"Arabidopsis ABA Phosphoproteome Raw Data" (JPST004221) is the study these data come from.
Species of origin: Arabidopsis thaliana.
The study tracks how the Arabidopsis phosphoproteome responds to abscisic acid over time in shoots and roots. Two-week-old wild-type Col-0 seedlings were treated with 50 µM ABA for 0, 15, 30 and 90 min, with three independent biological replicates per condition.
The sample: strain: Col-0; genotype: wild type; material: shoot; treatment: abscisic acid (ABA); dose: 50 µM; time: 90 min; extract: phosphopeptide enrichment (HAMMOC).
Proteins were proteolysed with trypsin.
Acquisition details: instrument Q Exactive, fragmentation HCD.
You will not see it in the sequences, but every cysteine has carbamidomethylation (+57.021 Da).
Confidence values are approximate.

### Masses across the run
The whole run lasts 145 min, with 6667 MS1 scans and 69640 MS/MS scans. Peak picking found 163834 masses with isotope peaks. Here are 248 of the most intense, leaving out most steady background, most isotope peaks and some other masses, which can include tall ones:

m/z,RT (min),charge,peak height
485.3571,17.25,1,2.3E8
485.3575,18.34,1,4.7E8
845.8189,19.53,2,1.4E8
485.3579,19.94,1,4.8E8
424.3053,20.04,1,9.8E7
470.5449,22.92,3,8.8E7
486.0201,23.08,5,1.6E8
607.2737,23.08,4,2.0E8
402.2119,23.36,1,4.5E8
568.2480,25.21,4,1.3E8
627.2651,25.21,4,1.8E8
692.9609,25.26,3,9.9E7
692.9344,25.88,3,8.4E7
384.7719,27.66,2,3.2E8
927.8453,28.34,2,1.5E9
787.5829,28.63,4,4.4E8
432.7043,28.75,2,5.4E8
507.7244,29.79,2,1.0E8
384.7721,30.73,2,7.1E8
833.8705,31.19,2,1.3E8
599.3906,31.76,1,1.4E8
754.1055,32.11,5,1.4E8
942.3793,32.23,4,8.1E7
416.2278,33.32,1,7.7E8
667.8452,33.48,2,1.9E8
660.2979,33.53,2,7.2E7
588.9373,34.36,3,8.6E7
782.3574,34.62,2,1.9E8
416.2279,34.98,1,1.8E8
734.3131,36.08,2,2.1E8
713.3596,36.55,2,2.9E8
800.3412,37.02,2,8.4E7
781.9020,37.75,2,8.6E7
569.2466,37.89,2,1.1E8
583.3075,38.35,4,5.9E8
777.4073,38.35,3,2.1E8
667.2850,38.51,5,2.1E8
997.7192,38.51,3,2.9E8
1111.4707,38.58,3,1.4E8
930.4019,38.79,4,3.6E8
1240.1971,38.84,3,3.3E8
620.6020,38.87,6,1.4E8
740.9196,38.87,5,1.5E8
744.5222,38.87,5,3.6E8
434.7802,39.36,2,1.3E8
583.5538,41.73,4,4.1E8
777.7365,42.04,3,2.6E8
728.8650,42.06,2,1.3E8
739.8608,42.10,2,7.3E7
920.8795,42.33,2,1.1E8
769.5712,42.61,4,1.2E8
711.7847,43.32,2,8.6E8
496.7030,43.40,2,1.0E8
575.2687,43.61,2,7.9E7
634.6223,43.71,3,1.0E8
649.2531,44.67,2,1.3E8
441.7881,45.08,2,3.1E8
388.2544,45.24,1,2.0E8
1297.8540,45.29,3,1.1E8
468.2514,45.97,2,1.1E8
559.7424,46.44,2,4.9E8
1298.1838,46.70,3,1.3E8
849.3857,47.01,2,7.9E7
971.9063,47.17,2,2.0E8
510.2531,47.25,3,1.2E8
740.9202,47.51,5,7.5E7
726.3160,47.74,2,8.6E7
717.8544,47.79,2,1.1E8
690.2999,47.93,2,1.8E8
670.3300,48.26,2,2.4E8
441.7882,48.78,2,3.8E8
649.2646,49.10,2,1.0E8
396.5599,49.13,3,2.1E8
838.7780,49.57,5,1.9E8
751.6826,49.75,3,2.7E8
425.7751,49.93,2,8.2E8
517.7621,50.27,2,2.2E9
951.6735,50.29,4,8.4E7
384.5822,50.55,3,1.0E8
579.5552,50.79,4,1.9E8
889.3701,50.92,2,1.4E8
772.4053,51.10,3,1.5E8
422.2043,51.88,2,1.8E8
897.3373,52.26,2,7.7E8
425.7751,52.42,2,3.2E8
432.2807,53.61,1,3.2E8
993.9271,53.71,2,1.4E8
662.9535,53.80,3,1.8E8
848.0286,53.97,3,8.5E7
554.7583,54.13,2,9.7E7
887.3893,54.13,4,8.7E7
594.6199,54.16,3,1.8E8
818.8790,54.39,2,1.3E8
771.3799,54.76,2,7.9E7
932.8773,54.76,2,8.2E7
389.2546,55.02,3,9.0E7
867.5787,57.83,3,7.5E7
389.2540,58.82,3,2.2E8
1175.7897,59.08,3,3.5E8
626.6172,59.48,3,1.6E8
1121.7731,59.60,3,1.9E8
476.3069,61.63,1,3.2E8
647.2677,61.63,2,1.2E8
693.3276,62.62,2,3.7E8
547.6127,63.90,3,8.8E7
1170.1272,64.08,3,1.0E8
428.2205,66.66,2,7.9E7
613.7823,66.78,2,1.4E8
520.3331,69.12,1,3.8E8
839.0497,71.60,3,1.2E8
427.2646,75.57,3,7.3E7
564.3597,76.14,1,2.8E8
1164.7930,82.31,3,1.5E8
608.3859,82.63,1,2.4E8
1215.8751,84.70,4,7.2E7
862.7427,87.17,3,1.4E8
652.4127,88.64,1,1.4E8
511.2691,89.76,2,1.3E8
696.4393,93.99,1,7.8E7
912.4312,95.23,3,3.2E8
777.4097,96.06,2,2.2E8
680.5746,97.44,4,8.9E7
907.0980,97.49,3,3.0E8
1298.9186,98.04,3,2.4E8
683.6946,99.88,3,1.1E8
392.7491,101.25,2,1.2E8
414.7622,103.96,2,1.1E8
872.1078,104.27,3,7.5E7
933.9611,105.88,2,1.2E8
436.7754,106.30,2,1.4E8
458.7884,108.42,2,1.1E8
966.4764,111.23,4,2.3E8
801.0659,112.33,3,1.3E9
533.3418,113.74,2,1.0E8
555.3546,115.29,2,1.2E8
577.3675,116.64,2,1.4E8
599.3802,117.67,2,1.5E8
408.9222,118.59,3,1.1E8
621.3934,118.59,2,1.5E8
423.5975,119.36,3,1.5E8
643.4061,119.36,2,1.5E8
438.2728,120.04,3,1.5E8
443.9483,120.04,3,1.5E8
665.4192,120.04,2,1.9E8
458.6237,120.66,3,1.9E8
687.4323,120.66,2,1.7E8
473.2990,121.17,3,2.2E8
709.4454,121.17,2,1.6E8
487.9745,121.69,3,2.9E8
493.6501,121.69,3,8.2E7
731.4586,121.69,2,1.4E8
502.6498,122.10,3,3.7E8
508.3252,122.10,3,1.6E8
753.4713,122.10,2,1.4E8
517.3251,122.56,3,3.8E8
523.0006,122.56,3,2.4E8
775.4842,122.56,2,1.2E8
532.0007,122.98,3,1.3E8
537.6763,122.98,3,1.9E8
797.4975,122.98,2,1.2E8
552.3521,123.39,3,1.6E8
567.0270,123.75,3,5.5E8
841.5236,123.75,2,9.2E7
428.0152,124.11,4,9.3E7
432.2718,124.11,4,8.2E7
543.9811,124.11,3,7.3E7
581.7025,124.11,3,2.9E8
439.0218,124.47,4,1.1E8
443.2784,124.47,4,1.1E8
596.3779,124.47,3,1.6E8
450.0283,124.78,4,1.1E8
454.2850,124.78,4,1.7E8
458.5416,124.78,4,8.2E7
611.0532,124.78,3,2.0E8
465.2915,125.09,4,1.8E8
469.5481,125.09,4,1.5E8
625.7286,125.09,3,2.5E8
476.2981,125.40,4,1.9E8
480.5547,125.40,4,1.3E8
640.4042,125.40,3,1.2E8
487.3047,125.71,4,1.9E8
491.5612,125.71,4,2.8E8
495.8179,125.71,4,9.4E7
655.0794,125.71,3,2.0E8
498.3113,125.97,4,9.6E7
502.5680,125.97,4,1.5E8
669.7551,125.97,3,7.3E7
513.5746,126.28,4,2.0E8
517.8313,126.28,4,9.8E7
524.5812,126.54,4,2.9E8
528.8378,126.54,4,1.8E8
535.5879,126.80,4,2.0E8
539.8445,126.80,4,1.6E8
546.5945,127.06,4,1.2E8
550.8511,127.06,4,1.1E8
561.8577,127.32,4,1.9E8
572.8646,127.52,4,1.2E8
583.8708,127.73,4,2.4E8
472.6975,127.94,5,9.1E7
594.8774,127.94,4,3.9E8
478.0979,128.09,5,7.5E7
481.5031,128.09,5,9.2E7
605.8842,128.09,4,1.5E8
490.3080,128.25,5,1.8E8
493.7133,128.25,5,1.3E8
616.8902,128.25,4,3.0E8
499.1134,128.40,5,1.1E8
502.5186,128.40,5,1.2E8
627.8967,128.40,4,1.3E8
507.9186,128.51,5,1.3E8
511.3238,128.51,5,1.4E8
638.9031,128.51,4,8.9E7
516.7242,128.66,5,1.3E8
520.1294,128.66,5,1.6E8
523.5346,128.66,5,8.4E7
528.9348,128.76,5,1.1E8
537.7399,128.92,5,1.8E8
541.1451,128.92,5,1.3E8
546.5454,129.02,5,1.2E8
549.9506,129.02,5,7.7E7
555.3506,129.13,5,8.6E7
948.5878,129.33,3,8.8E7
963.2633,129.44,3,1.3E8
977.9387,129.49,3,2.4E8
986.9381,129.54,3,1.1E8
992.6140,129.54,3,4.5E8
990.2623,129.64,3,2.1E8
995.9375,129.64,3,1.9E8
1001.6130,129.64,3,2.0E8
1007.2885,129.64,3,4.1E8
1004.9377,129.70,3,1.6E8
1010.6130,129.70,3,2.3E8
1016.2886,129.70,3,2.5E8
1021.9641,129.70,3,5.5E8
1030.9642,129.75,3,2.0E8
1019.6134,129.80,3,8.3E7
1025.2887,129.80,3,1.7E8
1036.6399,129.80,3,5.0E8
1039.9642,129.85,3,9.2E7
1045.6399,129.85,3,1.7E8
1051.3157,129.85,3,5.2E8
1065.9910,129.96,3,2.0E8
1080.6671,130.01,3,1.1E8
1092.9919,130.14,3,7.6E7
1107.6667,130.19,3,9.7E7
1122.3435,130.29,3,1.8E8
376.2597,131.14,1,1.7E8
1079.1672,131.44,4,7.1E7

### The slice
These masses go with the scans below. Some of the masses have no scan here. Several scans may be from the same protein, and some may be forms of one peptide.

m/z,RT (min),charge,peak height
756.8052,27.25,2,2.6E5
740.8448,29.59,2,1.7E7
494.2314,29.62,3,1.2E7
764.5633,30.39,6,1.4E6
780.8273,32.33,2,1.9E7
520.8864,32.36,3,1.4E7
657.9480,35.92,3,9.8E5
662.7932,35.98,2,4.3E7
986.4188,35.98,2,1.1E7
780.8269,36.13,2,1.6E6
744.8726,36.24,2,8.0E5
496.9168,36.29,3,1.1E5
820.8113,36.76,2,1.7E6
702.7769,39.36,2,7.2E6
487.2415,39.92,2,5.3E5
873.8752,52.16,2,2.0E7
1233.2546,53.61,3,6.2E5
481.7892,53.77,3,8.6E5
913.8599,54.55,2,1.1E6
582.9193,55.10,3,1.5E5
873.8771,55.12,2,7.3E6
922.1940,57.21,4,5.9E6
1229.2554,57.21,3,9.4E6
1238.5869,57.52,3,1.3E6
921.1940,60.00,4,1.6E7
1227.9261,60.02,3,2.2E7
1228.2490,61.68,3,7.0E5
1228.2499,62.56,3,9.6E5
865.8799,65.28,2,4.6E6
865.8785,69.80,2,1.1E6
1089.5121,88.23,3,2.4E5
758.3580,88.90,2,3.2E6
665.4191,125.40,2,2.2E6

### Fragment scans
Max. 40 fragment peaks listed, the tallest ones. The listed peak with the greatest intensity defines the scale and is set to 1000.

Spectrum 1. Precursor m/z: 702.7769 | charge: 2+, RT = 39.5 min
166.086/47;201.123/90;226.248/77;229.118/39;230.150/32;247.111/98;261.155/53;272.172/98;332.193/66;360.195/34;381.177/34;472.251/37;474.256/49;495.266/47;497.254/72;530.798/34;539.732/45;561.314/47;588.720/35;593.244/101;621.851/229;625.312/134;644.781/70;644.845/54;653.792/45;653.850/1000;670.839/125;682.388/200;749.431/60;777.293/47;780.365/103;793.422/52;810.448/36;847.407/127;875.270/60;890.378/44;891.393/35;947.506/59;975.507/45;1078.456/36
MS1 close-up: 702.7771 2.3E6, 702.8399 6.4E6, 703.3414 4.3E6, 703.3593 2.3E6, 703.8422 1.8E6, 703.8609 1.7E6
Proposed sequence: EVSTLS(ph)DPGS(ph)PR (confidence 90%)
Protein: AT4g05150/C17L7_70 (At4g05150, Q940N7)
Marked peaks:
201.12	a2
229.12	b2
272.17	y2
495.27	y5-H3PO4
539.73	y10-H3PO4++
588.72	y10++
593.24	y5
653.79	parent-H3PO4++
777.29	y7-H3PO4
875.27	y7
890.38	y8-H3PO4
1078.46	y10-H3PO4

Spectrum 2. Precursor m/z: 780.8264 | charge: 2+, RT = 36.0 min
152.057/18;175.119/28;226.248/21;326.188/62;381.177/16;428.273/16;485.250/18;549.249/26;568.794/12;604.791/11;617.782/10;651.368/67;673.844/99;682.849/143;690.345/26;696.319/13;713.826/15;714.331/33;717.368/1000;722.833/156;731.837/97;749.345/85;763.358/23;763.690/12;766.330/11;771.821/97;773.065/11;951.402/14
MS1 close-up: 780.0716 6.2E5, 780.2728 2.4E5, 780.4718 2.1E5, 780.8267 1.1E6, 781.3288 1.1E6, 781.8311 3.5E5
Proposed sequence: EVS(ph)TLSDPGS(ph)PRR (confidence 55%); alternatively EVST(ph)LSDPGS(ph)PRR (confidence 20%); alternatively EVSTLS(ph)DPGS(ph)PRR (confidence 10%)
Protein: AT4g05150/C17L7_70 (At4g05150, Q940N7)
Marked peaks (best match):
175.12	y1
326.19	y6-H3PO4++
428.27	y3
617.78	y11-H3PO4++
651.37	y6-H3PO4
714.33	b7-H3PO4
731.84	parent-H3PO4++
749.35	y6
771.82	parent-H2O++
951.40	y8

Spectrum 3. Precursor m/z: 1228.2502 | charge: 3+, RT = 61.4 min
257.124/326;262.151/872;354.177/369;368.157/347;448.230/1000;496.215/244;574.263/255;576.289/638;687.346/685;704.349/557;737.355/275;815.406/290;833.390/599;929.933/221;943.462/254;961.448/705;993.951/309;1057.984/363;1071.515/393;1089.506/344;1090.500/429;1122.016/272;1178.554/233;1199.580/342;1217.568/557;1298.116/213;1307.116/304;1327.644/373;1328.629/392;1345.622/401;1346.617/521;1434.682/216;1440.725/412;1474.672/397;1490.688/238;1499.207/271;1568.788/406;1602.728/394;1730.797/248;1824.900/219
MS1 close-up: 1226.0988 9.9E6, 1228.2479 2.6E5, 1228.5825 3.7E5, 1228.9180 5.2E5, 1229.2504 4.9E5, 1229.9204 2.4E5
Proposed sequence: GYPQQIQQQQQLQQQQQQQ(deam)QQQQEQQWSR (confidence 55%); alternatively GYPQQIQQQQQLQQQQQQQQ(deam)QQQEQQWSR (confidence 40%)
Protein: DEAD-box ATP-dependent RNA helicase 6 (RH6, Q94BV4)
Marked peaks (best match):
257.12	QQ internal
262.15	y2
354.18	PQQ internal
448.23	y3
574.26	b5
576.29	y4
687.35	b6
704.35	y5
815.41	b7
833.39	y6
929.93	y14++
943.46	b8
961.45	y7
993.95	y15++
1057.98	y16++
1071.52	b9
1089.51	y8
1090.50	y8 M+1
1122.02	y17++
1178.55	y18++
1199.58	b10
1217.57	y9
1327.64	b11
1345.62	y10
1346.62	y10 M+1
1434.68	y22++
1440.73	b12
1474.67	y11
1568.79	b13
1602.73	y12
1730.80	y13
1824.90	b15

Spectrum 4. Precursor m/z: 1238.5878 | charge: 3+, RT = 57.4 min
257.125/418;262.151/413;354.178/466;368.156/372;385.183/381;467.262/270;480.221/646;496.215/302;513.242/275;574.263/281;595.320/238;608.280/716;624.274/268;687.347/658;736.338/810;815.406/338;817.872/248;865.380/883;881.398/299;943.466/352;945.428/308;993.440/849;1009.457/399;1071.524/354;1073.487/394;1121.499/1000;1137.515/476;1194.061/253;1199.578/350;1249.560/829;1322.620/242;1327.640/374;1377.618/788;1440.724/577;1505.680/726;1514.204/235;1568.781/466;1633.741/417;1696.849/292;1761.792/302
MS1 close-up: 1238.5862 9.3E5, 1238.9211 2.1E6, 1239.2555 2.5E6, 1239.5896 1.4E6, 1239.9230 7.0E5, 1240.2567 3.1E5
Proposed sequence: GYPQQIQQQQQLQQQQQQQQQQQEQQW(diox)SR (confidence 90%)
Protein: DEAD-box ATP-dependent RNA helicase 6 (RH6, Q94BV4)
Marked peaks:
257.13	QQ internal
262.15	y2
354.18	PQQ internal
385.18	QQQ internal
467.26	PQQI internal
480.22	y3
513.24	QQQQ internal
574.26	b5
595.32	PQQIQ internal
608.28	y4
687.35	b6
736.34	y5
815.41	b7
865.38	y6
881.40	y13++
943.47	b8
945.43	y14++
993.44	y7
1009.46	y15++
1071.52	b9
1073.49	y16++
1121.50	y8
1137.52	y17++
1194.06	y18++
1199.58	b10
1249.56	y9
1327.64	b11
1377.62	y10
1440.72	b12
1505.68	y11
1514.20	y23++
1568.78	b13
1633.74	y12
1696.85	b14
1761.79	y13

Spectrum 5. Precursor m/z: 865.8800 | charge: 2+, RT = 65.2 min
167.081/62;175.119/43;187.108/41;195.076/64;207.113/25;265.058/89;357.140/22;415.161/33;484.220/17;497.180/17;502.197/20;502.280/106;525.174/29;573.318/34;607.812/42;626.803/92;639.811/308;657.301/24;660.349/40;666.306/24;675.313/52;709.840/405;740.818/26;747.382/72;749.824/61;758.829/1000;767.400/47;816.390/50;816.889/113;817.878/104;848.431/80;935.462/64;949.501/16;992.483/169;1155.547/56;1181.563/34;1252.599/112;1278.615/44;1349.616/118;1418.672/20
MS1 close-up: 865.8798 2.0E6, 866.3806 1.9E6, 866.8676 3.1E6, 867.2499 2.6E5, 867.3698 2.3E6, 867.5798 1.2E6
Proposed sequence: DVPS(ph)PYGSTSSAPVMR (confidence 99%)
Protein: AT4g05150/C17L7_70 (At4g05150, Q940N7)
Marked peaks:
175.12	y1
187.11	a2
265.06	PS(ph) internal
502.28	y4
525.17	PS(ph)PY internal
573.32	y5
626.80	y12++
660.35	y6
709.84	y14-H3PO4++
747.38	y7
749.82	y14-H2O++
758.83	y14++
816.89	parent-H3PO4++
848.43	y8
935.46	y9
992.48	y10
1155.55	y11
1252.60	y12
1418.67	y14-H3PO4

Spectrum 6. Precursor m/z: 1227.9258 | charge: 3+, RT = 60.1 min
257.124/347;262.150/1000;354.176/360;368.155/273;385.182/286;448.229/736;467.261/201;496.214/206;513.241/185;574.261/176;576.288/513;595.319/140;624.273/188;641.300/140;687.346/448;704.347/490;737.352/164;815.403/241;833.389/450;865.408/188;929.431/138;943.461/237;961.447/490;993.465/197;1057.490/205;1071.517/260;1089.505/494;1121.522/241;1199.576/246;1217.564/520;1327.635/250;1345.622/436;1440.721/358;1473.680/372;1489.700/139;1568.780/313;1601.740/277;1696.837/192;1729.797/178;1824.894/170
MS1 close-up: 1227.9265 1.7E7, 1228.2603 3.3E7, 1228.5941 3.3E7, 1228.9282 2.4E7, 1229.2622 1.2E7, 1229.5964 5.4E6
Relative to scan 4, this peptide measures about 31.99 Da lighter. The peaks in common include that scan's b8, b9, b10, b11, b12, b13, b14 and y2. Shifted by that mass: scan 4's y3 to 448.23, y4 to 576.29, y5 to 704.35, y6 to 833.39, y7 to 961.45.
Proposed sequence: GYPQQIQQQQQLQQQQQQQQQQQEQQWSR (confidence 99%)
Protein: DEAD-box ATP-dependent RNA helicase 6 (RH6, Q94BV4)
Marked peaks:
257.12	QQ internal
262.15	y2
354.18	PQQ internal
385.18	QQQ internal
448.23	y3
467.26	PQQI internal
513.24	QQQQ internal
574.26	b5
576.29	y4
595.32	PQQIQ internal
687.35	b6
704.35	y5
815.40	b7
833.39	y6
865.41	y13++
929.43	y14++
943.46	b8
961.45	y7
993.47	y15++
1057.49	y16++
1071.52	b9
1089.51	y8
1121.52	y17++
1199.58	b10
1217.56	y9
1327.64	b11
1345.62	y10
1440.72	b12
1473.68	y11
1489.70	y23-NH3++
1568.78	b13
1601.74	y12
1696.84	b14
1729.80	y13
1824.89	b15

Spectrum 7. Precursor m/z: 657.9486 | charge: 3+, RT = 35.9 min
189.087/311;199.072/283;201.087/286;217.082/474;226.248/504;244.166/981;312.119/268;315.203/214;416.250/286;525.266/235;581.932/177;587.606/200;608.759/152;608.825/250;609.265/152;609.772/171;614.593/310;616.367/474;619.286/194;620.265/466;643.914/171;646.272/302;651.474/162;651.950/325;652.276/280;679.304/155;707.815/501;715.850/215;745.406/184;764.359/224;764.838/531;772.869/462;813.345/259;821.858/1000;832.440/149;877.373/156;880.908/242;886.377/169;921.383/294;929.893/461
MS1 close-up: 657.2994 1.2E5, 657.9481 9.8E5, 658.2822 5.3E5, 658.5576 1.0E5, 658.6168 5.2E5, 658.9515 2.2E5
Proposed sequence: (ac)-ASENNGSRS(ph)DSESITAPK (confidence 55%); alternatively (ac)-ASENNGS(ph)RSDSESITAPK (confidence 40%)
Protein: GDP-mannose 4,6 dehydratase 2 (MUR1, P93031)
Marked peaks (best match):
189.09	SE-CO internal
199.07	SE-H2O internal
201.09	b2
217.08	SE internal
244.17	y2
312.12	b3-H2O
315.20	y3
416.25	y4
616.37	y6
620.27	y17+++
651.95	parent-H2O+++
652.28	parent-NH3+++
679.30	y12++
707.82	y13++
715.85	y14-H3PO4++
745.41	y7
764.84	y14++
772.87	y15-H3PO4++
813.35	y15-NH3++
821.86	y15++
832.44	y8
877.37	y16-H2O++
880.91	y17-H3PO4++
886.38	y16++
921.38	y17-NH3++
929.89	y17++

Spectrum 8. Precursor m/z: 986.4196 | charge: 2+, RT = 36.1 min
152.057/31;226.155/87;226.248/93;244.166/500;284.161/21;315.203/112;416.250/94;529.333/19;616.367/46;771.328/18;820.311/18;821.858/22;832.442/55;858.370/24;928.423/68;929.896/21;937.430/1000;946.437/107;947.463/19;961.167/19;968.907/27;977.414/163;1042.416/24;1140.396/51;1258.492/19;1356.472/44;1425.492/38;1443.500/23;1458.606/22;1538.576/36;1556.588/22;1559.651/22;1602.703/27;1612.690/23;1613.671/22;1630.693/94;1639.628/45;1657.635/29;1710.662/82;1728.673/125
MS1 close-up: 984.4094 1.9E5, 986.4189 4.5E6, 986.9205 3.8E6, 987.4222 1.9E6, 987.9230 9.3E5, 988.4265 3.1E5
Proposed sequence: (ac)-ASENNGSRS(ph)DSESITAPK (confidence 90%); alternatively (ac)-ASENNGS(ph)RSDSESITAPK (confidence 5%)
Protein: GDP-mannose 4,6 dehydratase 2 (MUR1, P93031)
Marked peaks (best match):
226.16	y2-H2O
244.17	y2
315.20	y3
416.25	y4
529.33	y5
616.37	y6
820.31	b15-H2O++
821.86	y15++
832.44	y8
858.37	b8
929.90	y17++
937.43	parent-H3PO4++
947.46	y9
977.41	parent-H2O++
1042.42	b10-H3PO4
1140.40	b10
1258.49	b12-H3PO4
1356.47	b12
1425.49	b13-H2O
1443.50	b13
1458.61	b14-H3PO4
1538.58	b14-H2O
1556.59	b14
1559.65	b15-H3PO4
1630.69	b16-H3PO4
1639.63	b15-H2O
1657.64	b15
1710.66	b16-H2O
1728.67	b16

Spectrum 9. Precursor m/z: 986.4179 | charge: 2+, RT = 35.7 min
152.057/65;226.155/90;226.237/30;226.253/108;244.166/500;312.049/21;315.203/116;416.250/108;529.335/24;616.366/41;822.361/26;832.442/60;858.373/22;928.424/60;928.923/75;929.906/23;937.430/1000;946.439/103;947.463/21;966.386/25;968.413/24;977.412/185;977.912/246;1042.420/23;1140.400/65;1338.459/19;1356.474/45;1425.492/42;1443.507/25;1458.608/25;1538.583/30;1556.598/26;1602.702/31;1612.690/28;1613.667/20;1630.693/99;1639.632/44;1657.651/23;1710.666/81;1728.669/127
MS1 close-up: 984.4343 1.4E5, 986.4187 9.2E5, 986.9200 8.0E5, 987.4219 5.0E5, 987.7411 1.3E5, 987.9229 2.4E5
Same precursor as scan 8 and at about the same time. The peaks in common include that scan's y2, y3, y4, y5, y6, y8, y9 and y17++.
Proposed sequence: (ac)-ASENNGSRS(ph)DSESITAPK (confidence 90%); alternatively (ac)-ASENNGS(ph)RSDSESITAPK (confidence 10%)
Protein: GDP-mannose 4,6 dehydratase 2 (MUR1, P93031)
Marked peaks (best match):
226.16	y2-H2O
244.17	y2
315.20	y3
416.25	y4
529.34	y5
616.37	y6
832.44	y8
858.37	b8
929.91	y17++
937.43	parent-H3PO4++
947.46	y9
977.41	parent-H2O++
977.91	parent-NH3++
1042.42	b10-H3PO4
1140.40	b10
1338.46	b12-H2O
1356.47	b12
1425.49	b13-H2O
1443.51	b13
1458.61	b14-H3PO4
1538.58	b14-H2O
1556.60	b14
1630.69	b16-H3PO4
1639.63	b15-H2O
1657.65	b15
1710.67	b16-H2O
1728.67	b16

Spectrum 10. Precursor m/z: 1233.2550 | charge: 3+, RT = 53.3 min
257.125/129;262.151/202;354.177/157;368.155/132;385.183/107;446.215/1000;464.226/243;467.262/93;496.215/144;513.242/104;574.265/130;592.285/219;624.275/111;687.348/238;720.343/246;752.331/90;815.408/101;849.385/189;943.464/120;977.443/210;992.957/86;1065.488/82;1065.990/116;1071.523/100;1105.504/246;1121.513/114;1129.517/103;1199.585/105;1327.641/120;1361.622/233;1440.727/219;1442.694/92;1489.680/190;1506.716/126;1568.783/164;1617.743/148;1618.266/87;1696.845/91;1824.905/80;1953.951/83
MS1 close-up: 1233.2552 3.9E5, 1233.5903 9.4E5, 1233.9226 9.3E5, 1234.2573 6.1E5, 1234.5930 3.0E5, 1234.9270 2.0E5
Relative to scan 6, the neutral mass is about 15.99 Da heavier. Shared peaks include scan 6's b9, b10, b11, b12, b13, b14, b15 and y2. Shifted by that mass: scan 6's y3 to 464.23, y4 to 592.29, y5 to 720.34, y6 to 849.39, y7 to 977.44.
Proposed sequence: GYPQQIQQQQQLQQQQQQQQQQQEQQW(ox)SR (confidence 90%)
Protein: DEAD-box ATP-dependent RNA helicase 6 (RH6, Q94BV4)
Marked peaks:
257.13	QQ internal
262.15	y2
354.18	PQQ internal
385.18	QQQ internal
446.22	y3-H2O
464.23	y3
467.26	PQQI internal
513.24	QQQQ internal
574.27	b5
592.29	y4
687.35	b6
720.34	y5
815.41	b7
849.39	y6
943.46	b8
977.44	y7
1065.49	y16++
1065.99	y16++ M+1
1071.52	b9
1105.50	y8
1129.52	y17++
1199.59	b10
1327.64	b11
1361.62	y10
1440.73	b12
1489.68	y11
1568.78	b13
1617.74	y12
1618.27	y25-NH3++
1696.85	b14
1824.91	b15

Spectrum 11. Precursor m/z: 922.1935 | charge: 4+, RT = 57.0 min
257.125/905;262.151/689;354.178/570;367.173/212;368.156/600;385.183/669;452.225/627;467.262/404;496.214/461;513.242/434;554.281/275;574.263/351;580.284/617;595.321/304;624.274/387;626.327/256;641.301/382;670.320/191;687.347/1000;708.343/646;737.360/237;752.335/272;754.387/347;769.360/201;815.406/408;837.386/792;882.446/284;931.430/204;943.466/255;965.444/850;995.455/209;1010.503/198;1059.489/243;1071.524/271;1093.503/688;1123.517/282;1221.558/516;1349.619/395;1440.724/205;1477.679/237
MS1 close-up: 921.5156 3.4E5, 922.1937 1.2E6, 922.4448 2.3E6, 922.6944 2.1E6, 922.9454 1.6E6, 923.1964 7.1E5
Against scan 6, the neutral mass is about 3.99 Da heavier. Recurring here: scan 6's b5, b6, b7, b8, b9, b12 and y2. Shifted by that mass: scan 6's y3 to 452.23, y4 to 580.28, y5 to 708.34, y6 to 837.39, y7 to 965.44.
Proposed sequence: GYPQQIQQQQQLQQQQQQQQQQQEQQW(kyn)SR (confidence 90%)
Protein: DEAD-box ATP-dependent RNA helicase 6 (RH6, Q94BV4)
Marked peaks:
257.13	QQ internal
262.15	y2
354.18	PQQ internal
385.18	QQQ internal
452.23	y3
467.26	PQQI internal
513.24	QQQQ internal
574.26	b5
580.28	y4
595.32	PQQIQ internal
670.32	b6-NH3
687.35	b6
708.34	y5
815.41	b7
837.39	y6
931.43	y14++
943.47	b8
965.44	y7
995.46	y15++
1059.49	y16++
1071.52	b9
1093.50	y8
1123.52	y17++
1221.56	y9
1349.62	y10
1440.72	b12
1477.68	y11

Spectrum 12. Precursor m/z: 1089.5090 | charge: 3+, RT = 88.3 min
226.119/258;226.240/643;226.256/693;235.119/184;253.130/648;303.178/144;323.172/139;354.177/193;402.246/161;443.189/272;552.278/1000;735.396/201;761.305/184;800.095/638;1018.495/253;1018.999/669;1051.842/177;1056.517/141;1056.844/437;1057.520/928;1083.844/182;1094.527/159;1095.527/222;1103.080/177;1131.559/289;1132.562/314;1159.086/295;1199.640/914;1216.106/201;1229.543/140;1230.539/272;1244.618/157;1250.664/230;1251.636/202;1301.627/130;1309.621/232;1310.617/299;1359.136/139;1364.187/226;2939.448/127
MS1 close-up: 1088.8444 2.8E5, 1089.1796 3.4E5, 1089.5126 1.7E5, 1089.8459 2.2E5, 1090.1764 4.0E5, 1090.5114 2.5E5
Proposed sequence: T(ph)PFPQQPQPQPPQYLQSQSDAQQYVQR at M+2 (confidence 55%)
Protein: DEAD-box ATP-dependent RNA helicase 6 (RH6, Q94BV4), if the peptide is right
Marked peaks:
303.18	y2
402.25	y3
761.31	b6-H2O
1018.50	y17++
1019.00	y17++ M+1
1094.53	y9
1095.53	y9 M+1
1131.56	b10-H3PO4
1132.56	b10-H3PO4 M+1
1229.54	b10
1230.54	b10 M+1
1309.62	y11
1310.62	y11 M+1

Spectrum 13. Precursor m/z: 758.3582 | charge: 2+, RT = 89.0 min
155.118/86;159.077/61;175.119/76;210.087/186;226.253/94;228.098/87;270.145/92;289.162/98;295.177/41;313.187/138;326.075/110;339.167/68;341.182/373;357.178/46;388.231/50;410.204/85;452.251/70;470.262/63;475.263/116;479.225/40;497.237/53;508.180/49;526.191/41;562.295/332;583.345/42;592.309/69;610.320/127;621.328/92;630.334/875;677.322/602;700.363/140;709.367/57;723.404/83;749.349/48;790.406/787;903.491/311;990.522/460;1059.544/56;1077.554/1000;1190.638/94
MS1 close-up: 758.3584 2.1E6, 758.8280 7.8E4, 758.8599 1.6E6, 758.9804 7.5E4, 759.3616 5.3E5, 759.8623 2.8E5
Proposed sequence: ASS(ph)ISSLLDSSVNR (confidence 95%)
Protein: AT4g05150/C17L7_70 (At4g05150, Q940N7)
Marked peaks:
159.08	b2
175.12	y1
228.10	b3-H3PO4
289.16	y2
326.08	b3
341.18	b4-H3PO4
388.23	y3
452.25	y8++
475.26	y4
508.18	b5-H2O
526.19	b5
562.30	y5
630.33	y12-H3PO4++
677.32	y6
709.37	parent-H3PO4++
749.35	parent-H2O++
790.41	y7
903.49	y8
990.52	y9
1059.54	y10-H2O
1077.55	y10
1190.64	y11

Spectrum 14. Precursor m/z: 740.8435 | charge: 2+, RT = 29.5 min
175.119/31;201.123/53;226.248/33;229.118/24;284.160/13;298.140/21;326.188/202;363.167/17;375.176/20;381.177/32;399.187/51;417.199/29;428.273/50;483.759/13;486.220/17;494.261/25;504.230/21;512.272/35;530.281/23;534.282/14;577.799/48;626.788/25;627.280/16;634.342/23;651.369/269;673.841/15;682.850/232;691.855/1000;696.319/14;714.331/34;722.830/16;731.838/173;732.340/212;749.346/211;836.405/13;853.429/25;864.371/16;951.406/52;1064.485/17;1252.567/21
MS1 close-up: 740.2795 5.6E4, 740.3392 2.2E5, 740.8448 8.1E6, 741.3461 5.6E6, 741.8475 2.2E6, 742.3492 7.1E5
Relative to scan 1, the neutral mass is about 76.13 Da heavier. Shared peaks include scan 1's b2. Shifted by that mass, divided by the ion's charge: that scan's y7 to 951.41 (y8 here), y10++ to 626.79 (y11++ here).
Proposed sequence: EVSTLSDPGS(ph)PRR (confidence 99%)
Protein: AT4g05150/C17L7_70 (At4g05150, Q940N7)
Marked peaks:
175.12	y1
201.12	a2
229.12	b2
298.14	b3-H2O
326.19	y6-H3PO4++
375.18	y6++
399.19	b4-H2O
417.20	b4
428.27	y3
483.76	y9-H3PO4++
512.27	b5-H2O
530.28	b5
534.28	y10-H3PO4++
577.80	y11-H3PO4++
626.79	y11++
651.37	y6-H3PO4
691.86	parent-H3PO4++
714.33	b7-H2O
731.84	parent-H2O++
732.34	b7
749.35	y6
853.43	y8-H3PO4
864.37	y7
951.41	y8
1064.49	y9
1252.57	y11

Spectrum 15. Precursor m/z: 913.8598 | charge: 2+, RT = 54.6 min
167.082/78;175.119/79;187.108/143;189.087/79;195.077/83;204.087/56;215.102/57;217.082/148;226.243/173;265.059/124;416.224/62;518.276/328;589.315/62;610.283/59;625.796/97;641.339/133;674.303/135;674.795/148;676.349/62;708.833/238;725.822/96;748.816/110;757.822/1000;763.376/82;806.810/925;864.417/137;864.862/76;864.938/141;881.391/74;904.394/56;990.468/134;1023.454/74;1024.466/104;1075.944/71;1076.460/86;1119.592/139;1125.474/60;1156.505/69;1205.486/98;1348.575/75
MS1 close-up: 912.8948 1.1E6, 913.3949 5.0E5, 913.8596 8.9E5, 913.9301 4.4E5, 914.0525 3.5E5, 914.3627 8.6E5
Compared with scan 5, this peptide measures about 95.96 Da heavier. Recurring here: that scan's y1. Shifted by that mass, divided by the ion's charge: that scan's y12 to 1348.58, y14++ to 806.81.
Proposed sequence: DVPS(ph)PYGS(ph)TSSAPVM(ox)R (confidence 95%)
Protein: AT4g05150/C17L7_70 (At4g05150, Q940N7)
Marked peaks:
175.12	y1
187.11	a2
189.09	TS internal
215.10	b2
265.06	PS(ph) internal
518.28	y4
589.32	y5
625.80	y12-H3PO4++
676.35	y6
757.82	y14-H3PO4++
763.38	y7
806.81	y14++
864.42	y8
864.86	parent-H3PO4++
990.47	y10-H3PO4
1348.58	y12

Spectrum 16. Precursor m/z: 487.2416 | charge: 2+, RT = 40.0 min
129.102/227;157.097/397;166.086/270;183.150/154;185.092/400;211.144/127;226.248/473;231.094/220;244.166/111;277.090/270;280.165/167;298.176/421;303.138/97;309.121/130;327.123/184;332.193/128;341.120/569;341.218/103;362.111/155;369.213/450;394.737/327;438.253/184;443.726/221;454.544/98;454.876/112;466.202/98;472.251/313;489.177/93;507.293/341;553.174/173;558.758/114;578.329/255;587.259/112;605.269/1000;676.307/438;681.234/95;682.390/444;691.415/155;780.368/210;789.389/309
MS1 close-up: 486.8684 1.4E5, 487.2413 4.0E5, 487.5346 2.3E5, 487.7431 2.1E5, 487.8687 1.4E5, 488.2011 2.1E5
Proposed sequence: SPLAPPS(ph)PK (confidence 99%)
Protein: hypothetical protein (At1g29240, A0A178WN36)
Marked peaks:
129.10	y1-H2O
157.10	a2
183.15	PL-CO internal
185.09	b2
211.14	PL internal
244.17	y2
280.17	b3-H2O
298.18	b3
303.14	y5++
341.22	a4
362.11	PPS(ph) internal
369.21	b4
394.74	y8-H3PO4++
438.25	parent-H3PO4++
443.73	y8++
507.29	y5-H3PO4
578.33	y6-H3PO4
587.26	y5-H2O
605.27	y5
676.31	y6
691.42	y7-H3PO4
789.39	y7

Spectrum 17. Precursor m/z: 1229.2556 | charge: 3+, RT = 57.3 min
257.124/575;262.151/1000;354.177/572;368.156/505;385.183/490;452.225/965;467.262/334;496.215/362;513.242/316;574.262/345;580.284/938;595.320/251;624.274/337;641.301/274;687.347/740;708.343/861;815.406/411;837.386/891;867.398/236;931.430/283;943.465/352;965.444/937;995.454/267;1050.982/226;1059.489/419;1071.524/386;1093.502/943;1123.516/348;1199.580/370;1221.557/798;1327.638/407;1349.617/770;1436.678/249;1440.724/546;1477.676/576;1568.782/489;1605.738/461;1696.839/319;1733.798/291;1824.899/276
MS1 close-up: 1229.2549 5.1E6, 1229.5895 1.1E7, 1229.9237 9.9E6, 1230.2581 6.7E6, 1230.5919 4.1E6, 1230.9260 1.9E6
The same neutral mass as scan 11, at another charge and at about the same time. Recurring here: that scan's y8, y9, y10, y11, y14++, y15++, y16++ and y17++.
Proposed sequence: GYPQQIQQQQQLQQQQQQQQQQQEQQW(kyn)SR (confidence 90%)
Protein: DEAD-box ATP-dependent RNA helicase 6 (RH6, Q94BV4)
Marked peaks:
257.12	QQ internal
262.15	y2
354.18	PQQ internal
385.18	QQQ internal
452.23	y3
467.26	PQQI internal
513.24	QQQQ internal
574.26	b5
580.28	y4
595.32	PQQIQ internal
687.35	b6
708.34	y5
815.41	b7
837.39	y6
867.40	y13++
931.43	y14++
943.47	b8
965.44	y7
995.45	y15++
1050.98	y16-NH3++
1059.49	y16++
1071.52	b9
1093.50	y8
1123.52	y17++
1199.58	b10
1221.56	y9
1327.64	b11
1349.62	y10
1440.72	b12
1477.68	y11
1568.78	b13
1605.74	y12
1696.84	b14
1733.80	y13
1824.90	b15

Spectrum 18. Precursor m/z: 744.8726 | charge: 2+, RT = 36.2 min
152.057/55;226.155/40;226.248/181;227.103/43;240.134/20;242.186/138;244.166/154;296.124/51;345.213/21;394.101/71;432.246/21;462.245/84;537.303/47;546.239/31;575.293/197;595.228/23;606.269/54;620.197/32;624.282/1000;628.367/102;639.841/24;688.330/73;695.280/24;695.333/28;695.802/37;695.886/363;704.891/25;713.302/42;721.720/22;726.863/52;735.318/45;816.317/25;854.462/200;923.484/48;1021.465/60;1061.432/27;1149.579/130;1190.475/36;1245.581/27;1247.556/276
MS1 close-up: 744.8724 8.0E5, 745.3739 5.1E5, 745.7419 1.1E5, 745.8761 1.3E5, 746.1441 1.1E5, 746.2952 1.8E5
Proposed sequence: IKPES(ph)PEPVSTPK (confidence 99%)
Protein: AT4g05150/C17L7_70 (At4g05150, Q940N7)
Marked peaks:
226.16	y2-H2O
227.10	PE internal
242.19	b2
244.17	y2
345.21	y3
394.10	PES(ph) internal
432.25	y4
462.25	y9-H3PO4++
537.30	b5-H3PO4
575.29	y11-H3PO4++
620.20	PES(ph)PE internal
624.28	y11++
628.37	y6
688.33	y12++
695.89	parent-H3PO4++
854.46	y8
923.48	y9-H3PO4
1021.47	y9
1149.58	y11-H3PO4
1245.58	b11
1247.56	y11

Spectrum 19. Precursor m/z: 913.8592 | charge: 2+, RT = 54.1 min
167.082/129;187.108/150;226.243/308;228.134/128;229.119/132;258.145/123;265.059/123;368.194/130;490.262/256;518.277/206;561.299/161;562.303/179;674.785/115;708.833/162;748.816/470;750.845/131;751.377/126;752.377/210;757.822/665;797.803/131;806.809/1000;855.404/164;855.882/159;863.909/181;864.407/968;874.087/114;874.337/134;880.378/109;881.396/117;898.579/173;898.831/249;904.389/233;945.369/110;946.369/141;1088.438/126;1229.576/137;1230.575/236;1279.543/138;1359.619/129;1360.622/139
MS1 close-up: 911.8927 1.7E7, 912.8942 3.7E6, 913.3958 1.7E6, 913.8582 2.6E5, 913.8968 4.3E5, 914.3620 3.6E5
Proposed sequence: DVPS(ph)PYGSTSS(ph)APVM(ox)R (confidence 40%); alternatively DVPS(ph)PYGSTS(ph)SAPVM(ox)R (confidence 30%); alternatively DVPS(ph)PYGST(ph)SSAPVM(ox)R (confidence 10%); alternatively DVPS(ph)PYGS(ph)TSSAPVM(ox)R (confidence 10%)
Protein: AT4g05150/C17L7_70 (At4g05150, Q940N7)
Marked peaks (best match):
187.11	a2
518.28	y4
674.79	y12++
757.82	y14-H3PO4++
797.80	y14-H2O++
806.81	y14++
1088.44	y10

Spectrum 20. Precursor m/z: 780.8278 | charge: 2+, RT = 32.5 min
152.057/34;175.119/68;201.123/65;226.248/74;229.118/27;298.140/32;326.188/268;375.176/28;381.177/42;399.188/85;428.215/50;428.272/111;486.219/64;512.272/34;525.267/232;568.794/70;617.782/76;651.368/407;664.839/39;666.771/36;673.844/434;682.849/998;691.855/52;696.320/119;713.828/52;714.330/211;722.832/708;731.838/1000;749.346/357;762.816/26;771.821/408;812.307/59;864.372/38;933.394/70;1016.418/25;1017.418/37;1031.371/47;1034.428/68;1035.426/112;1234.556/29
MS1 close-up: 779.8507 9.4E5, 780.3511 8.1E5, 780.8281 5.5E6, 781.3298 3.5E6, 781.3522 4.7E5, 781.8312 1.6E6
Against scan 14, the neutral mass is about 79.97 Da heavier. Recurring here: that scan's b2, y1, y3, y6, y6++ and y7. Moved by the same mass, divided by the ion's charge: that scan's b7 to 812.31, y8 to 1031.37, y11++ to 666.77.
Proposed sequence: EVSTLS(ph)DPGS(ph)PRR (confidence 95%)
Protein: AT4g05150/C17L7_70 (At4g05150, Q940N7)
Marked peaks:
175.12	y1
201.12	a2
229.12	b2
298.14	b3-H2O
326.19	y6-H3PO4++
375.18	y6++
399.19	b4-H2O
428.27	y3
512.27	b5-H2O
617.78	y11-H3PO4++
651.37	y6-H3PO4
666.77	y11++
714.33	b7-H3PO4
731.84	parent-H3PO4++
749.35	y6
771.82	parent-H2O++
812.31	b7
864.37	y7
933.39	y8-H3PO4
1031.37	y8
1234.56	y11-H3PO4

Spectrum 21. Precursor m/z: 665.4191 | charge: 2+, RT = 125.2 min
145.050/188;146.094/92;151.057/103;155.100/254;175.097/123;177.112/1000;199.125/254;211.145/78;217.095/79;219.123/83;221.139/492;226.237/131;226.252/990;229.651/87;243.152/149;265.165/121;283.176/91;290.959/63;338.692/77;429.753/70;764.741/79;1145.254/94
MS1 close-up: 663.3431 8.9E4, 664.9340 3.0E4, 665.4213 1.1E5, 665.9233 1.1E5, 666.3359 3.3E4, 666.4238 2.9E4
Proposed sequence: no reliable match

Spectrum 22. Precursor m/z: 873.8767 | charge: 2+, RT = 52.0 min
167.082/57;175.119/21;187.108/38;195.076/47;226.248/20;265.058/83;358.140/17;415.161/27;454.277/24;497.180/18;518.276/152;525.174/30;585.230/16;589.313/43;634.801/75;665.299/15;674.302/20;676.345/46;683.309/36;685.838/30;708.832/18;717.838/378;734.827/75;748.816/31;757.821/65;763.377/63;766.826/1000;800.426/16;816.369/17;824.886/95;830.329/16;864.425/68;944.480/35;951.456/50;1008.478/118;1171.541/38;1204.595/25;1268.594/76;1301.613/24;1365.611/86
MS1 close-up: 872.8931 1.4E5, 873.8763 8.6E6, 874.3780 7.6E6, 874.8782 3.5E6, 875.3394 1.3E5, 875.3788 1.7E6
Against scan 15, this peptide measures about 79.97 Da lighter. Recurring here: that scan's y1, y4, y5, y6, y7 and y8. Moved by the same mass, divided by the ion's charge: scan 15's y12 to 1268.59, y14++ to 766.83.
Proposed sequence: DVPS(ph)PYGSTSSAPVM(ox)R (confidence 99%)
Protein: AT4g05150/C17L7_70 (At4g05150, Q940N7)
Marked peaks:
175.12	y1
187.11	a2
265.06	PS(ph) internal
454.28	y4-CH4SO
518.28	y4
525.17	PS(ph)PY internal
589.31	y5
634.80	y12++
676.35	y6
717.84	y14-H3PO4++
734.83	y14-CH4SO++
757.82	y14-H2O++
763.38	y7
766.83	y14++
800.43	y8-CH4SO
824.89	parent-H3PO4++
864.43	y8
944.48	y10-CH4SO
951.46	y9
1008.48	y10
1171.54	y11
1204.60	y12-CH4SO
1268.59	y12

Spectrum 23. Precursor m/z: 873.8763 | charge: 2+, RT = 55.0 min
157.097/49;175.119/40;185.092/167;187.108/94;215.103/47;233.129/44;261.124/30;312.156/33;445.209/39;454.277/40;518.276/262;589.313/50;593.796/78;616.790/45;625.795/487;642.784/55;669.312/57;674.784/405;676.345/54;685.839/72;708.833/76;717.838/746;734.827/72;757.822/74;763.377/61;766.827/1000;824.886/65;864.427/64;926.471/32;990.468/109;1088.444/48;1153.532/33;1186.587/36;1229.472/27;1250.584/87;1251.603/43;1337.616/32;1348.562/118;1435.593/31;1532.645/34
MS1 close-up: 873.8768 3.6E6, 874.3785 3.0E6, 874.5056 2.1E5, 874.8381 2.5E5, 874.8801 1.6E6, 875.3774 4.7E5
The same precursor as scan 22, but 3 min later. A modification may sit on another residue here, which would move the fragments between the two sites. Recurring here: that scan's y1, y4, y5, y6, y7, y8 and y14++.
Proposed sequence: DVPSPYGS(ph)TSSAPVM(ox)R (confidence 98%)
Protein: AT4g05150/C17L7_70 (At4g05150, Q940N7)
Marked peaks:
157.10	PS-CO internal
175.12	y1
185.09	PS internal
187.11	a2
215.10	b2
233.13	PY-CO internal
261.12	PY internal
312.16	b3
445.21	PSPY internal
454.28	y4-CH4SO
518.28	y4
589.31	y5
625.80	y12-H3PO4++
642.78	y12-CH4SO++
669.31	y13-H3PO4++
674.78	y12++
676.35	y6
717.84	y14-H3PO4++
734.83	y14-CH4SO++
757.82	y14-H2O++
763.38	y7
766.83	y14++
824.89	parent-H3PO4++
864.43	y8
990.47	y10-H3PO4
1088.44	y10
1153.53	y11-H3PO4
1229.47	b12
1250.58	y12-H3PO4
1337.62	y13-H3PO4
1348.56	y12
1435.59	y13
1532.65	y14

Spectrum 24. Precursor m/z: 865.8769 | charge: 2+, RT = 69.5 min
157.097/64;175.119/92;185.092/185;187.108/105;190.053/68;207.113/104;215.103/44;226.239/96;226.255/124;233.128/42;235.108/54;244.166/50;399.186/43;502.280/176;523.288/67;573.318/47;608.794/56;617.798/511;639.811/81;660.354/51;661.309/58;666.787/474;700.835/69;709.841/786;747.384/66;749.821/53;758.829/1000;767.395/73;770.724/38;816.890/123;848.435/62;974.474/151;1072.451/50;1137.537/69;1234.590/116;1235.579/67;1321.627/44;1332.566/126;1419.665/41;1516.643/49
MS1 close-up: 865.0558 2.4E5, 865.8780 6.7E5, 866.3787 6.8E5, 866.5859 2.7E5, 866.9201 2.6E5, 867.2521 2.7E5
The same precursor as scan 5, but 4 min later. A modification may sit on another residue here, which would move the fragments between the two sites. Recurring here: scan 5's y1, y4, y5, y6, y7, y8 and y14++.
Proposed sequence: DVPSPYGS(ph)TSSAPVMR (confidence 95%)
Protein: AT4g05150/C17L7_70 (At4g05150, Q940N7)
Marked peaks:
157.10	PS-CO internal
175.12	y1
185.09	PS internal
187.11	a2
215.10	b2
399.19	b4
502.28	y4
573.32	y5
617.80	y12-H3PO4++
660.35	y6
661.31	y13-H3PO4++
666.79	y12++
709.84	y14-H3PO4++
747.38	y7
749.82	y14-H2O++
758.83	y14++
816.89	parent-H3PO4++
848.44	y8
974.47	y10-H3PO4
1072.45	y10
1137.54	y11-H3PO4
1234.59	y12-H3PO4
1321.63	y13-H3PO4
1332.57	y12
1516.64	y14

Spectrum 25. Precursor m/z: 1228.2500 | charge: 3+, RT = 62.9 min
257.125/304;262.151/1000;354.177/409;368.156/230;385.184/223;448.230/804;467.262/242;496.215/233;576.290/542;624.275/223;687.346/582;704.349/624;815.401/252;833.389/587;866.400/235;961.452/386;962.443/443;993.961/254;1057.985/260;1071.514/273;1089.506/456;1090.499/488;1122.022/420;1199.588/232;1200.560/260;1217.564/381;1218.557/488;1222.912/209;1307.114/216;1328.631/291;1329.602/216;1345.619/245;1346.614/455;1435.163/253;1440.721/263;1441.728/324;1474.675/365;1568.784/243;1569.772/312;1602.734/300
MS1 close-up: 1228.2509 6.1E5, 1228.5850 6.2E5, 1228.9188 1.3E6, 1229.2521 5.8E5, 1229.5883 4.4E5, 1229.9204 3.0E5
Proposed sequence: GYPQQIQQQQQLQQQQQQQQ(deam)QQQEQQWSR (confidence 40%); alternatively GYPQQIQQQQQLQQQQQQQQQ(deam)QQEQQWSR (confidence 25%); alternatively GYPQQIQQQQQLQQQQQQQ(deam)QQQQEQQWSR (confidence 15%); alternatively GYPQQIQQQQQLQQQQQQQQQQ(deam)QEQQWSR (confidence 15%)
Protein: DEAD-box ATP-dependent RNA helicase 6 (RH6, Q94BV4)
Marked peaks (best match):
257.13	QQ internal
262.15	y2
354.18	PQQ internal
385.18	QQQ internal
448.23	y3
467.26	PQQI internal
576.29	y4
687.35	b6
704.35	y5
815.40	b7
833.39	y6
961.45	y7
993.96	y15++
1057.99	y16++
1071.51	b9
1089.51	y8
1122.02	y17++
1199.59	b10
1200.56	y9-NH3
1217.56	y9
1218.56	y9 M+1
1329.60	y10-NH3
1346.61	y10
1440.72	b12
1441.73	b12 M+1
1474.68	y11
1568.78	b13
1602.73	y12

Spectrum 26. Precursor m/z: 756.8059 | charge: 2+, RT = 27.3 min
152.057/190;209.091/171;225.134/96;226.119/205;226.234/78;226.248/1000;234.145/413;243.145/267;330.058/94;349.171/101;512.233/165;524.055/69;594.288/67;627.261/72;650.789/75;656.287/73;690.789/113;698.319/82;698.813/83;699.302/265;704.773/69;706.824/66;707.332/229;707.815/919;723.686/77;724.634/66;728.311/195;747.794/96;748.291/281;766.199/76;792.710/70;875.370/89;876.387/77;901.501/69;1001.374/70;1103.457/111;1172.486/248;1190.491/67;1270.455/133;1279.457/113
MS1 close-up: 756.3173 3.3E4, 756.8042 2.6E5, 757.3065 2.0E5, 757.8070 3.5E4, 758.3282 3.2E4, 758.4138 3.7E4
Proposed sequence: NKS(ph)NNFTDYDSK (confidence 99%)
Protein: hypothetical protein (At1g29240, A0A178WN36)
Marked peaks:
225.13	b2-H2O
226.12	b2-NH3
234.15	y2
243.15	b2
349.17	y3
512.23	y4
627.26	y5
650.79	y11-H3PO4++
707.82	parent-H3PO4++
728.31	y6
747.79	parent-H2O++
748.29	parent-NH3++
875.37	y7
1001.37	b8
1103.46	y9
1172.49	y10-H3PO4
1270.46	y10
1279.46	b10

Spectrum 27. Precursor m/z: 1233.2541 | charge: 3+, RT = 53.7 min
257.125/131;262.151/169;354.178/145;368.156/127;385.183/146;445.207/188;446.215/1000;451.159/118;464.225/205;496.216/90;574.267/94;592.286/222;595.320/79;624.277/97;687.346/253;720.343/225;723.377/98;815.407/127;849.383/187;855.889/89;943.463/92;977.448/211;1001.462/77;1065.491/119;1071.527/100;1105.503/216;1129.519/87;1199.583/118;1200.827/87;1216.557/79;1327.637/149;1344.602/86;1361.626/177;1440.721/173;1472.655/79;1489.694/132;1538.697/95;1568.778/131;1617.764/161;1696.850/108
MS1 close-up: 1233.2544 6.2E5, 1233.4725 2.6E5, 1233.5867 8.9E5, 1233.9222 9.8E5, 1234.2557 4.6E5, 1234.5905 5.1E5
The same precursor as scan 10 and at about the same time. The peaks in common include that scan's y6, y7, y8, y10, y11, y12, y16++ and y17++.
Proposed sequence: GYPQQIQQQQQLQQQQQQQQQQQEQQW(ox)SR (confidence 90%)
Protein: DEAD-box ATP-dependent RNA helicase 6 (RH6, Q94BV4)
Marked peaks:
257.13	QQ internal
262.15	y2
354.18	PQQ internal
385.18	QQQ internal
446.22	y3-H2O
464.23	y3
574.27	b5
592.29	y4
595.32	PQQIQ internal
687.35	b6
720.34	y5
723.38	PQQIQQ internal
815.41	b7
849.38	y6
943.46	b8
977.45	y7
1001.46	y15++
1065.49	y16++
1071.53	b9
1105.50	y8
1129.52	y17++
1199.58	b10
1216.56	y9-NH3
1327.64	b11
1344.60	y10-NH3
1361.63	y10
1440.72	b12
1472.66	y11-NH3
1489.69	y11
1568.78	b13
1617.76	y12
1696.85	b14

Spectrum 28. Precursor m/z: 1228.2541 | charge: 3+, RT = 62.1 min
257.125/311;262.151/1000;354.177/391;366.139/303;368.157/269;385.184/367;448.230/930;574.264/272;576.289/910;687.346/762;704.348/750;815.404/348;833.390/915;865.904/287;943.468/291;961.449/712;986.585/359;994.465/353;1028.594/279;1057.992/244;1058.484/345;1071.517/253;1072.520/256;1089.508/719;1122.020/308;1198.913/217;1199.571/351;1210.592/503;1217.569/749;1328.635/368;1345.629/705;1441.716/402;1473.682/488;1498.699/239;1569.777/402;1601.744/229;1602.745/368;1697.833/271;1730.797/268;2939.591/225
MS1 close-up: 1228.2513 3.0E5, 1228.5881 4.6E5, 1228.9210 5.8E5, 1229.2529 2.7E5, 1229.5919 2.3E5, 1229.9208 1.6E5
Proposed sequence: GYPQQIQQQQQ(deam)LQQQQQQQQQQQEQQWSR (confidence 40%); alternatively GYPQQIQQQQQLQQQQQ(deam)QQQQQQEQQWSR (confidence 20%); alternatively GYPQQIQQQQQLQQQQQQ(deam)QQQQQEQQWSR (confidence 10%); alternatively GYPQQIQQQQ(deam)QLQQQQQQQQQQQEQQWSR (confidence 10%)
Protein: DEAD-box ATP-dependent RNA helicase 6 (RH6, Q94BV4), if the peptide is right
Marked peaks (best match):
257.13	QQ internal
262.15	y2
354.18	PQQ internal
385.18	QQQ internal
448.23	y3
574.26	b5
576.29	y4
687.35	b6
704.35	y5
815.40	b7
833.39	y6
943.47	b8
961.45	y7
1071.52	b9
1072.52	b9 M+1
1089.51	y8
1199.57	b10
1217.57	y9
1328.64	b11
1345.63	y10
1441.72	b12
1473.68	y11
1498.70	y23++
1569.78	b13
1601.74	y12
1602.75	y12 M+1
1697.83	b14

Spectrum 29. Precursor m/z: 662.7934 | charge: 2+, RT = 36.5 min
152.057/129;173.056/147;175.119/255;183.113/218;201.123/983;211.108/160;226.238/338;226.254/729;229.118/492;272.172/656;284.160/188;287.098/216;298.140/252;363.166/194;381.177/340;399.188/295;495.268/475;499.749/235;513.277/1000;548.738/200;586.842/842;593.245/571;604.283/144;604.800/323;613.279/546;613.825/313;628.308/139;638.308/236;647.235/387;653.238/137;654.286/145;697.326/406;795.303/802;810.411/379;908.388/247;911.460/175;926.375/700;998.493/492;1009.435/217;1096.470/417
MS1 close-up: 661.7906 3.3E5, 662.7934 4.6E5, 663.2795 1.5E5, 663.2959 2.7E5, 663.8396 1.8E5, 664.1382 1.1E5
Relative to scan 1, this peptide measures about 79.97 Da lighter. The peaks in common include that scan's b2, y2 and y5. Shifted by that mass, divided by the ion's charge: scan 1's y7 to 795.30, y10++ to 548.74.
Proposed sequence: EVSTLSDPGS(ph)PR (confidence 80%); alternatively EVSTLS(ph)DPGSPR (confidence 20%)
Protein: AT4g05150/C17L7_70 (At4g05150, Q940N7)
Marked peaks (best match):
175.12	y1
201.12	a2
211.11	b2-H2O
229.12	b2
272.17	y2
298.14	b3-H2O
399.19	b4-H2O
495.27	y5-H3PO4
499.75	y10-H3PO4++
548.74	y10++
593.25	y5
654.29	parent-NH3++
697.33	y7-H3PO4
795.30	y7
810.41	y8-H3PO4
908.39	y8
911.46	y9-H3PO4
998.49	y10-H3PO4
1009.44	y9
1096.47	y10

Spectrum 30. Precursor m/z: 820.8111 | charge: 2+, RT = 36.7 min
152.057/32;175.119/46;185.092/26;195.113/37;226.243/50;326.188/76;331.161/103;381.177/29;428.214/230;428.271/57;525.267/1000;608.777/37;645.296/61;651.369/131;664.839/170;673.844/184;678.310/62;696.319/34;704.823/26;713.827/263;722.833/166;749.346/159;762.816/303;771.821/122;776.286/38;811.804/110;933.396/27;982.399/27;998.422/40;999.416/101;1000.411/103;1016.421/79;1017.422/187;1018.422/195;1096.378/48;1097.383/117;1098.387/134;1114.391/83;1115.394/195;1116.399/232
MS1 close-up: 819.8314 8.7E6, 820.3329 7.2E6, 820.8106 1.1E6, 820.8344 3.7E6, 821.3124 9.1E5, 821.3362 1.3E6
Against scan 20, the neutral mass is about 79.97 Da heavier. Recurring here: scan 20's y1, y3 and y6.
Proposed sequence: EVS(ph)TLS(ph)DPGS(ph)PRR (confidence 50%); alternatively EVST(ph)LS(ph)DPGS(ph)PRR (confidence 20%)
Protein: AT4g05150/C17L7_70 (At4g05150, Q940N7), if the peptide is right
Marked peaks (best match):
175.12	y1
326.19	y6-H3PO4++
428.27	y3
651.37	y6-H3PO4
749.35	y6
771.82	parent-H3PO4++
811.80	parent-H2O++
933.40	y8-H3PO4

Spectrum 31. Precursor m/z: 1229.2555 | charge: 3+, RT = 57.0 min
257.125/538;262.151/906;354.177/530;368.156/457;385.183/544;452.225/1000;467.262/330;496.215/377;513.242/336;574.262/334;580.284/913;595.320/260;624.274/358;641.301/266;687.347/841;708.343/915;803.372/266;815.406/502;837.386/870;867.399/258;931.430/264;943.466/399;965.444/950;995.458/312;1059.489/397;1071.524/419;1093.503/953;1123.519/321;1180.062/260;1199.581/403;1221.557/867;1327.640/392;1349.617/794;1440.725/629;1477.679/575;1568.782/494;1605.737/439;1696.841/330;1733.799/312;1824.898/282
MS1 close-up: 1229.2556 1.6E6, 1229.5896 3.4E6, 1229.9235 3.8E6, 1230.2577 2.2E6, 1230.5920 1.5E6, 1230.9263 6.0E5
The same neutral mass as scan 11, in a different charge state and at about the same time. The peaks in common include that scan's y8, y9, y10, y11, y14++, y15++, y16++ and y17++.
Proposed sequence: GYPQQIQQQQQLQQQQQQQQQQQEQQW(kyn)SR (confidence 90%)
Protein: DEAD-box ATP-dependent RNA helicase 6 (RH6, Q94BV4)
Marked peaks:
257.13	QQ internal
262.15	y2
354.18	PQQ internal
385.18	QQQ internal
452.23	y3
467.26	PQQI internal
513.24	QQQQ internal
574.26	b5
580.28	y4
595.32	PQQIQ internal
687.35	b6
708.34	y5
803.37	y12++
815.41	b7
837.39	y6
867.40	y13++
931.43	y14++
943.47	b8
965.44	y7
995.46	y15++
1059.49	y16++
1071.52	b9
1093.50	y8
1123.52	y17++
1180.06	y18++
1199.58	b10
1221.56	y9
1327.64	b11
1349.62	y10
1440.73	b12
1477.68	y11
1568.78	b13
1605.74	y12
1696.84	b14
1733.80	y13
1824.90	b15

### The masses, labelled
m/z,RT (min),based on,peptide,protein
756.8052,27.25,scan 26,NKS(ph)NNFTDYDSK,hypothetical protein (A0A178WN36)
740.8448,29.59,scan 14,EVSTLSDPGS(ph)PRR,AT4g05150/C17L7_70 (Q940N7)
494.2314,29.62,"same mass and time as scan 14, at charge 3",EVSTLSDPGS(ph)PRR,AT4g05150/C17L7_70 (Q940N7)
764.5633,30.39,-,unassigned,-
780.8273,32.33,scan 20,EVSTLS(ph)DPGS(ph)PRR,AT4g05150/C17L7_70 (Q940N7)
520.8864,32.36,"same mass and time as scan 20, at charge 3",EVSTLS(ph)DPGS(ph)PRR,AT4g05150/C17L7_70 (Q940N7)
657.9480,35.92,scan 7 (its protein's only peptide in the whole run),(ac)-ASENNGSRS(ph)DSESITAPK (site uncertain),MUR1 (rests on one peptide)
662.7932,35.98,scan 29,EVSTLSDPGS(ph)PR (site uncertain),AT4g05150/C17L7_70 (Q940N7)
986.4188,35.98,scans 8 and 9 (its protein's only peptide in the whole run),(ac)-ASENNGSRS(ph)DSESITAPK (site uncertain),MUR1 (rests on one peptide)
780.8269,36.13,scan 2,EVS(ph)TLSDPGS(ph)PRR (site uncertain),AT4g05150/C17L7_70 (Q940N7)
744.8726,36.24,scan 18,IKPES(ph)PEPVSTPK,AT4g05150/C17L7_70 (Q940N7)
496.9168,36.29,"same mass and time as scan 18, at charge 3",IKPES(ph)PEPVSTPK,AT4g05150/C17L7_70 (Q940N7)
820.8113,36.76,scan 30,EVS(ph)TLS(ph)DPGS(ph)PRR (uncertain),"AT4g05150/C17L7_70 (Q940N7), if the peptide is right"
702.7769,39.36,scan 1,EVSTLS(ph)DPGS(ph)PR,AT4g05150/C17L7_70 (Q940N7)
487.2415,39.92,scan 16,SPLAPPS(ph)PK,hypothetical protein (A0A178WN36)
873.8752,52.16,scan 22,DVPS(ph)PYGSTSSAPVM(ox)R,AT4g05150/C17L7_70 (Q940N7)
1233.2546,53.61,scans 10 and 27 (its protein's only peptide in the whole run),GYPQQIQQQQQLQQQQQQQQQQQEQQW(ox)SR,RH6 (rests on one peptide)
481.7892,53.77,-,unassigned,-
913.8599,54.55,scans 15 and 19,DVPS(ph)PYGS(ph)TSSAPVM(ox)R,AT4g05150/C17L7_70 (Q940N7)
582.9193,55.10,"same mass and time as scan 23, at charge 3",DVPSPYGS(ph)TSSAPVM(ox)R,AT4g05150/C17L7_70 (Q940N7)
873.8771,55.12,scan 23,DVPSPYGS(ph)TSSAPVM(ox)R,AT4g05150/C17L7_70 (Q940N7)
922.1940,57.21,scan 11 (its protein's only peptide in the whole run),GYPQQIQQQQQLQQQQQQQQQQQEQQW(kyn)SR,RH6 (rests on one peptide)
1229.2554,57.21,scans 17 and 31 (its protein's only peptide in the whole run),GYPQQIQQQQQLQQQQQQQQQQQEQQW(kyn)SR,RH6 (rests on one peptide)
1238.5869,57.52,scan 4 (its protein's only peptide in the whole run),GYPQQIQQQQQLQQQQQQQQQQQEQQW(diox)SR,RH6 (rests on one peptide)
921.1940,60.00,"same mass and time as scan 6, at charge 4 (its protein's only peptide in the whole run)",GYPQQIQQQQQLQQQQQQQQQQQEQQWSR,RH6 (rests on one peptide)
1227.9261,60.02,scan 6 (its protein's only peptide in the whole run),GYPQQIQQQQQLQQQQQQQQQQQEQQWSR,RH6 (rests on one peptide)
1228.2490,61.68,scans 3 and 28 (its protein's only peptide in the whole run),GYPQQIQQQQQLQQQQQQQ(deam)QQQQEQQWSR (site uncertain),RH6 (rests on one peptide)
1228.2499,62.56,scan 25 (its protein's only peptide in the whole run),GYPQQIQQQQQLQQQQQQQQ(deam)QQQEQQWSR (site uncertain),RH6 (rests on one peptide)
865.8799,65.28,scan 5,DVPS(ph)PYGSTSSAPVMR,AT4g05150/C17L7_70 (Q940N7)
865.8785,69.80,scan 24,DVPSPYGS(ph)TSSAPVMR,AT4g05150/C17L7_70 (Q940N7)
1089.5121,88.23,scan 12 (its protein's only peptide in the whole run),T(ph)PFPQQPQPQPPQYLQSQSDAQQYVQR at M+2 (uncertain),"RH6, if the peptide is right (rests on one peptide)"
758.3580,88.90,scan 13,ASS(ph)ISSLLDSSVNR,AT4g05150/C17L7_70 (Q940N7)
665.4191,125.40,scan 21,unassigned,-

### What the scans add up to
- Scans 1, 2, 5, 13, 14, 15, 18, 19, 20, 22, 23, 24 and 29: 5 peptides of AT4g05150/C17L7_70 (At4g05150, Q940N7). These scans cover residues 175-188, 261-289 and 301-313 of its 477 residues. Scan 30 may belong here too.
- Scans 16 and 26: 2 peptides of hypothetical protein (At1g29240, A0A178WN36). These scans cover residues 29-40 and 496-504 of its 577 residues.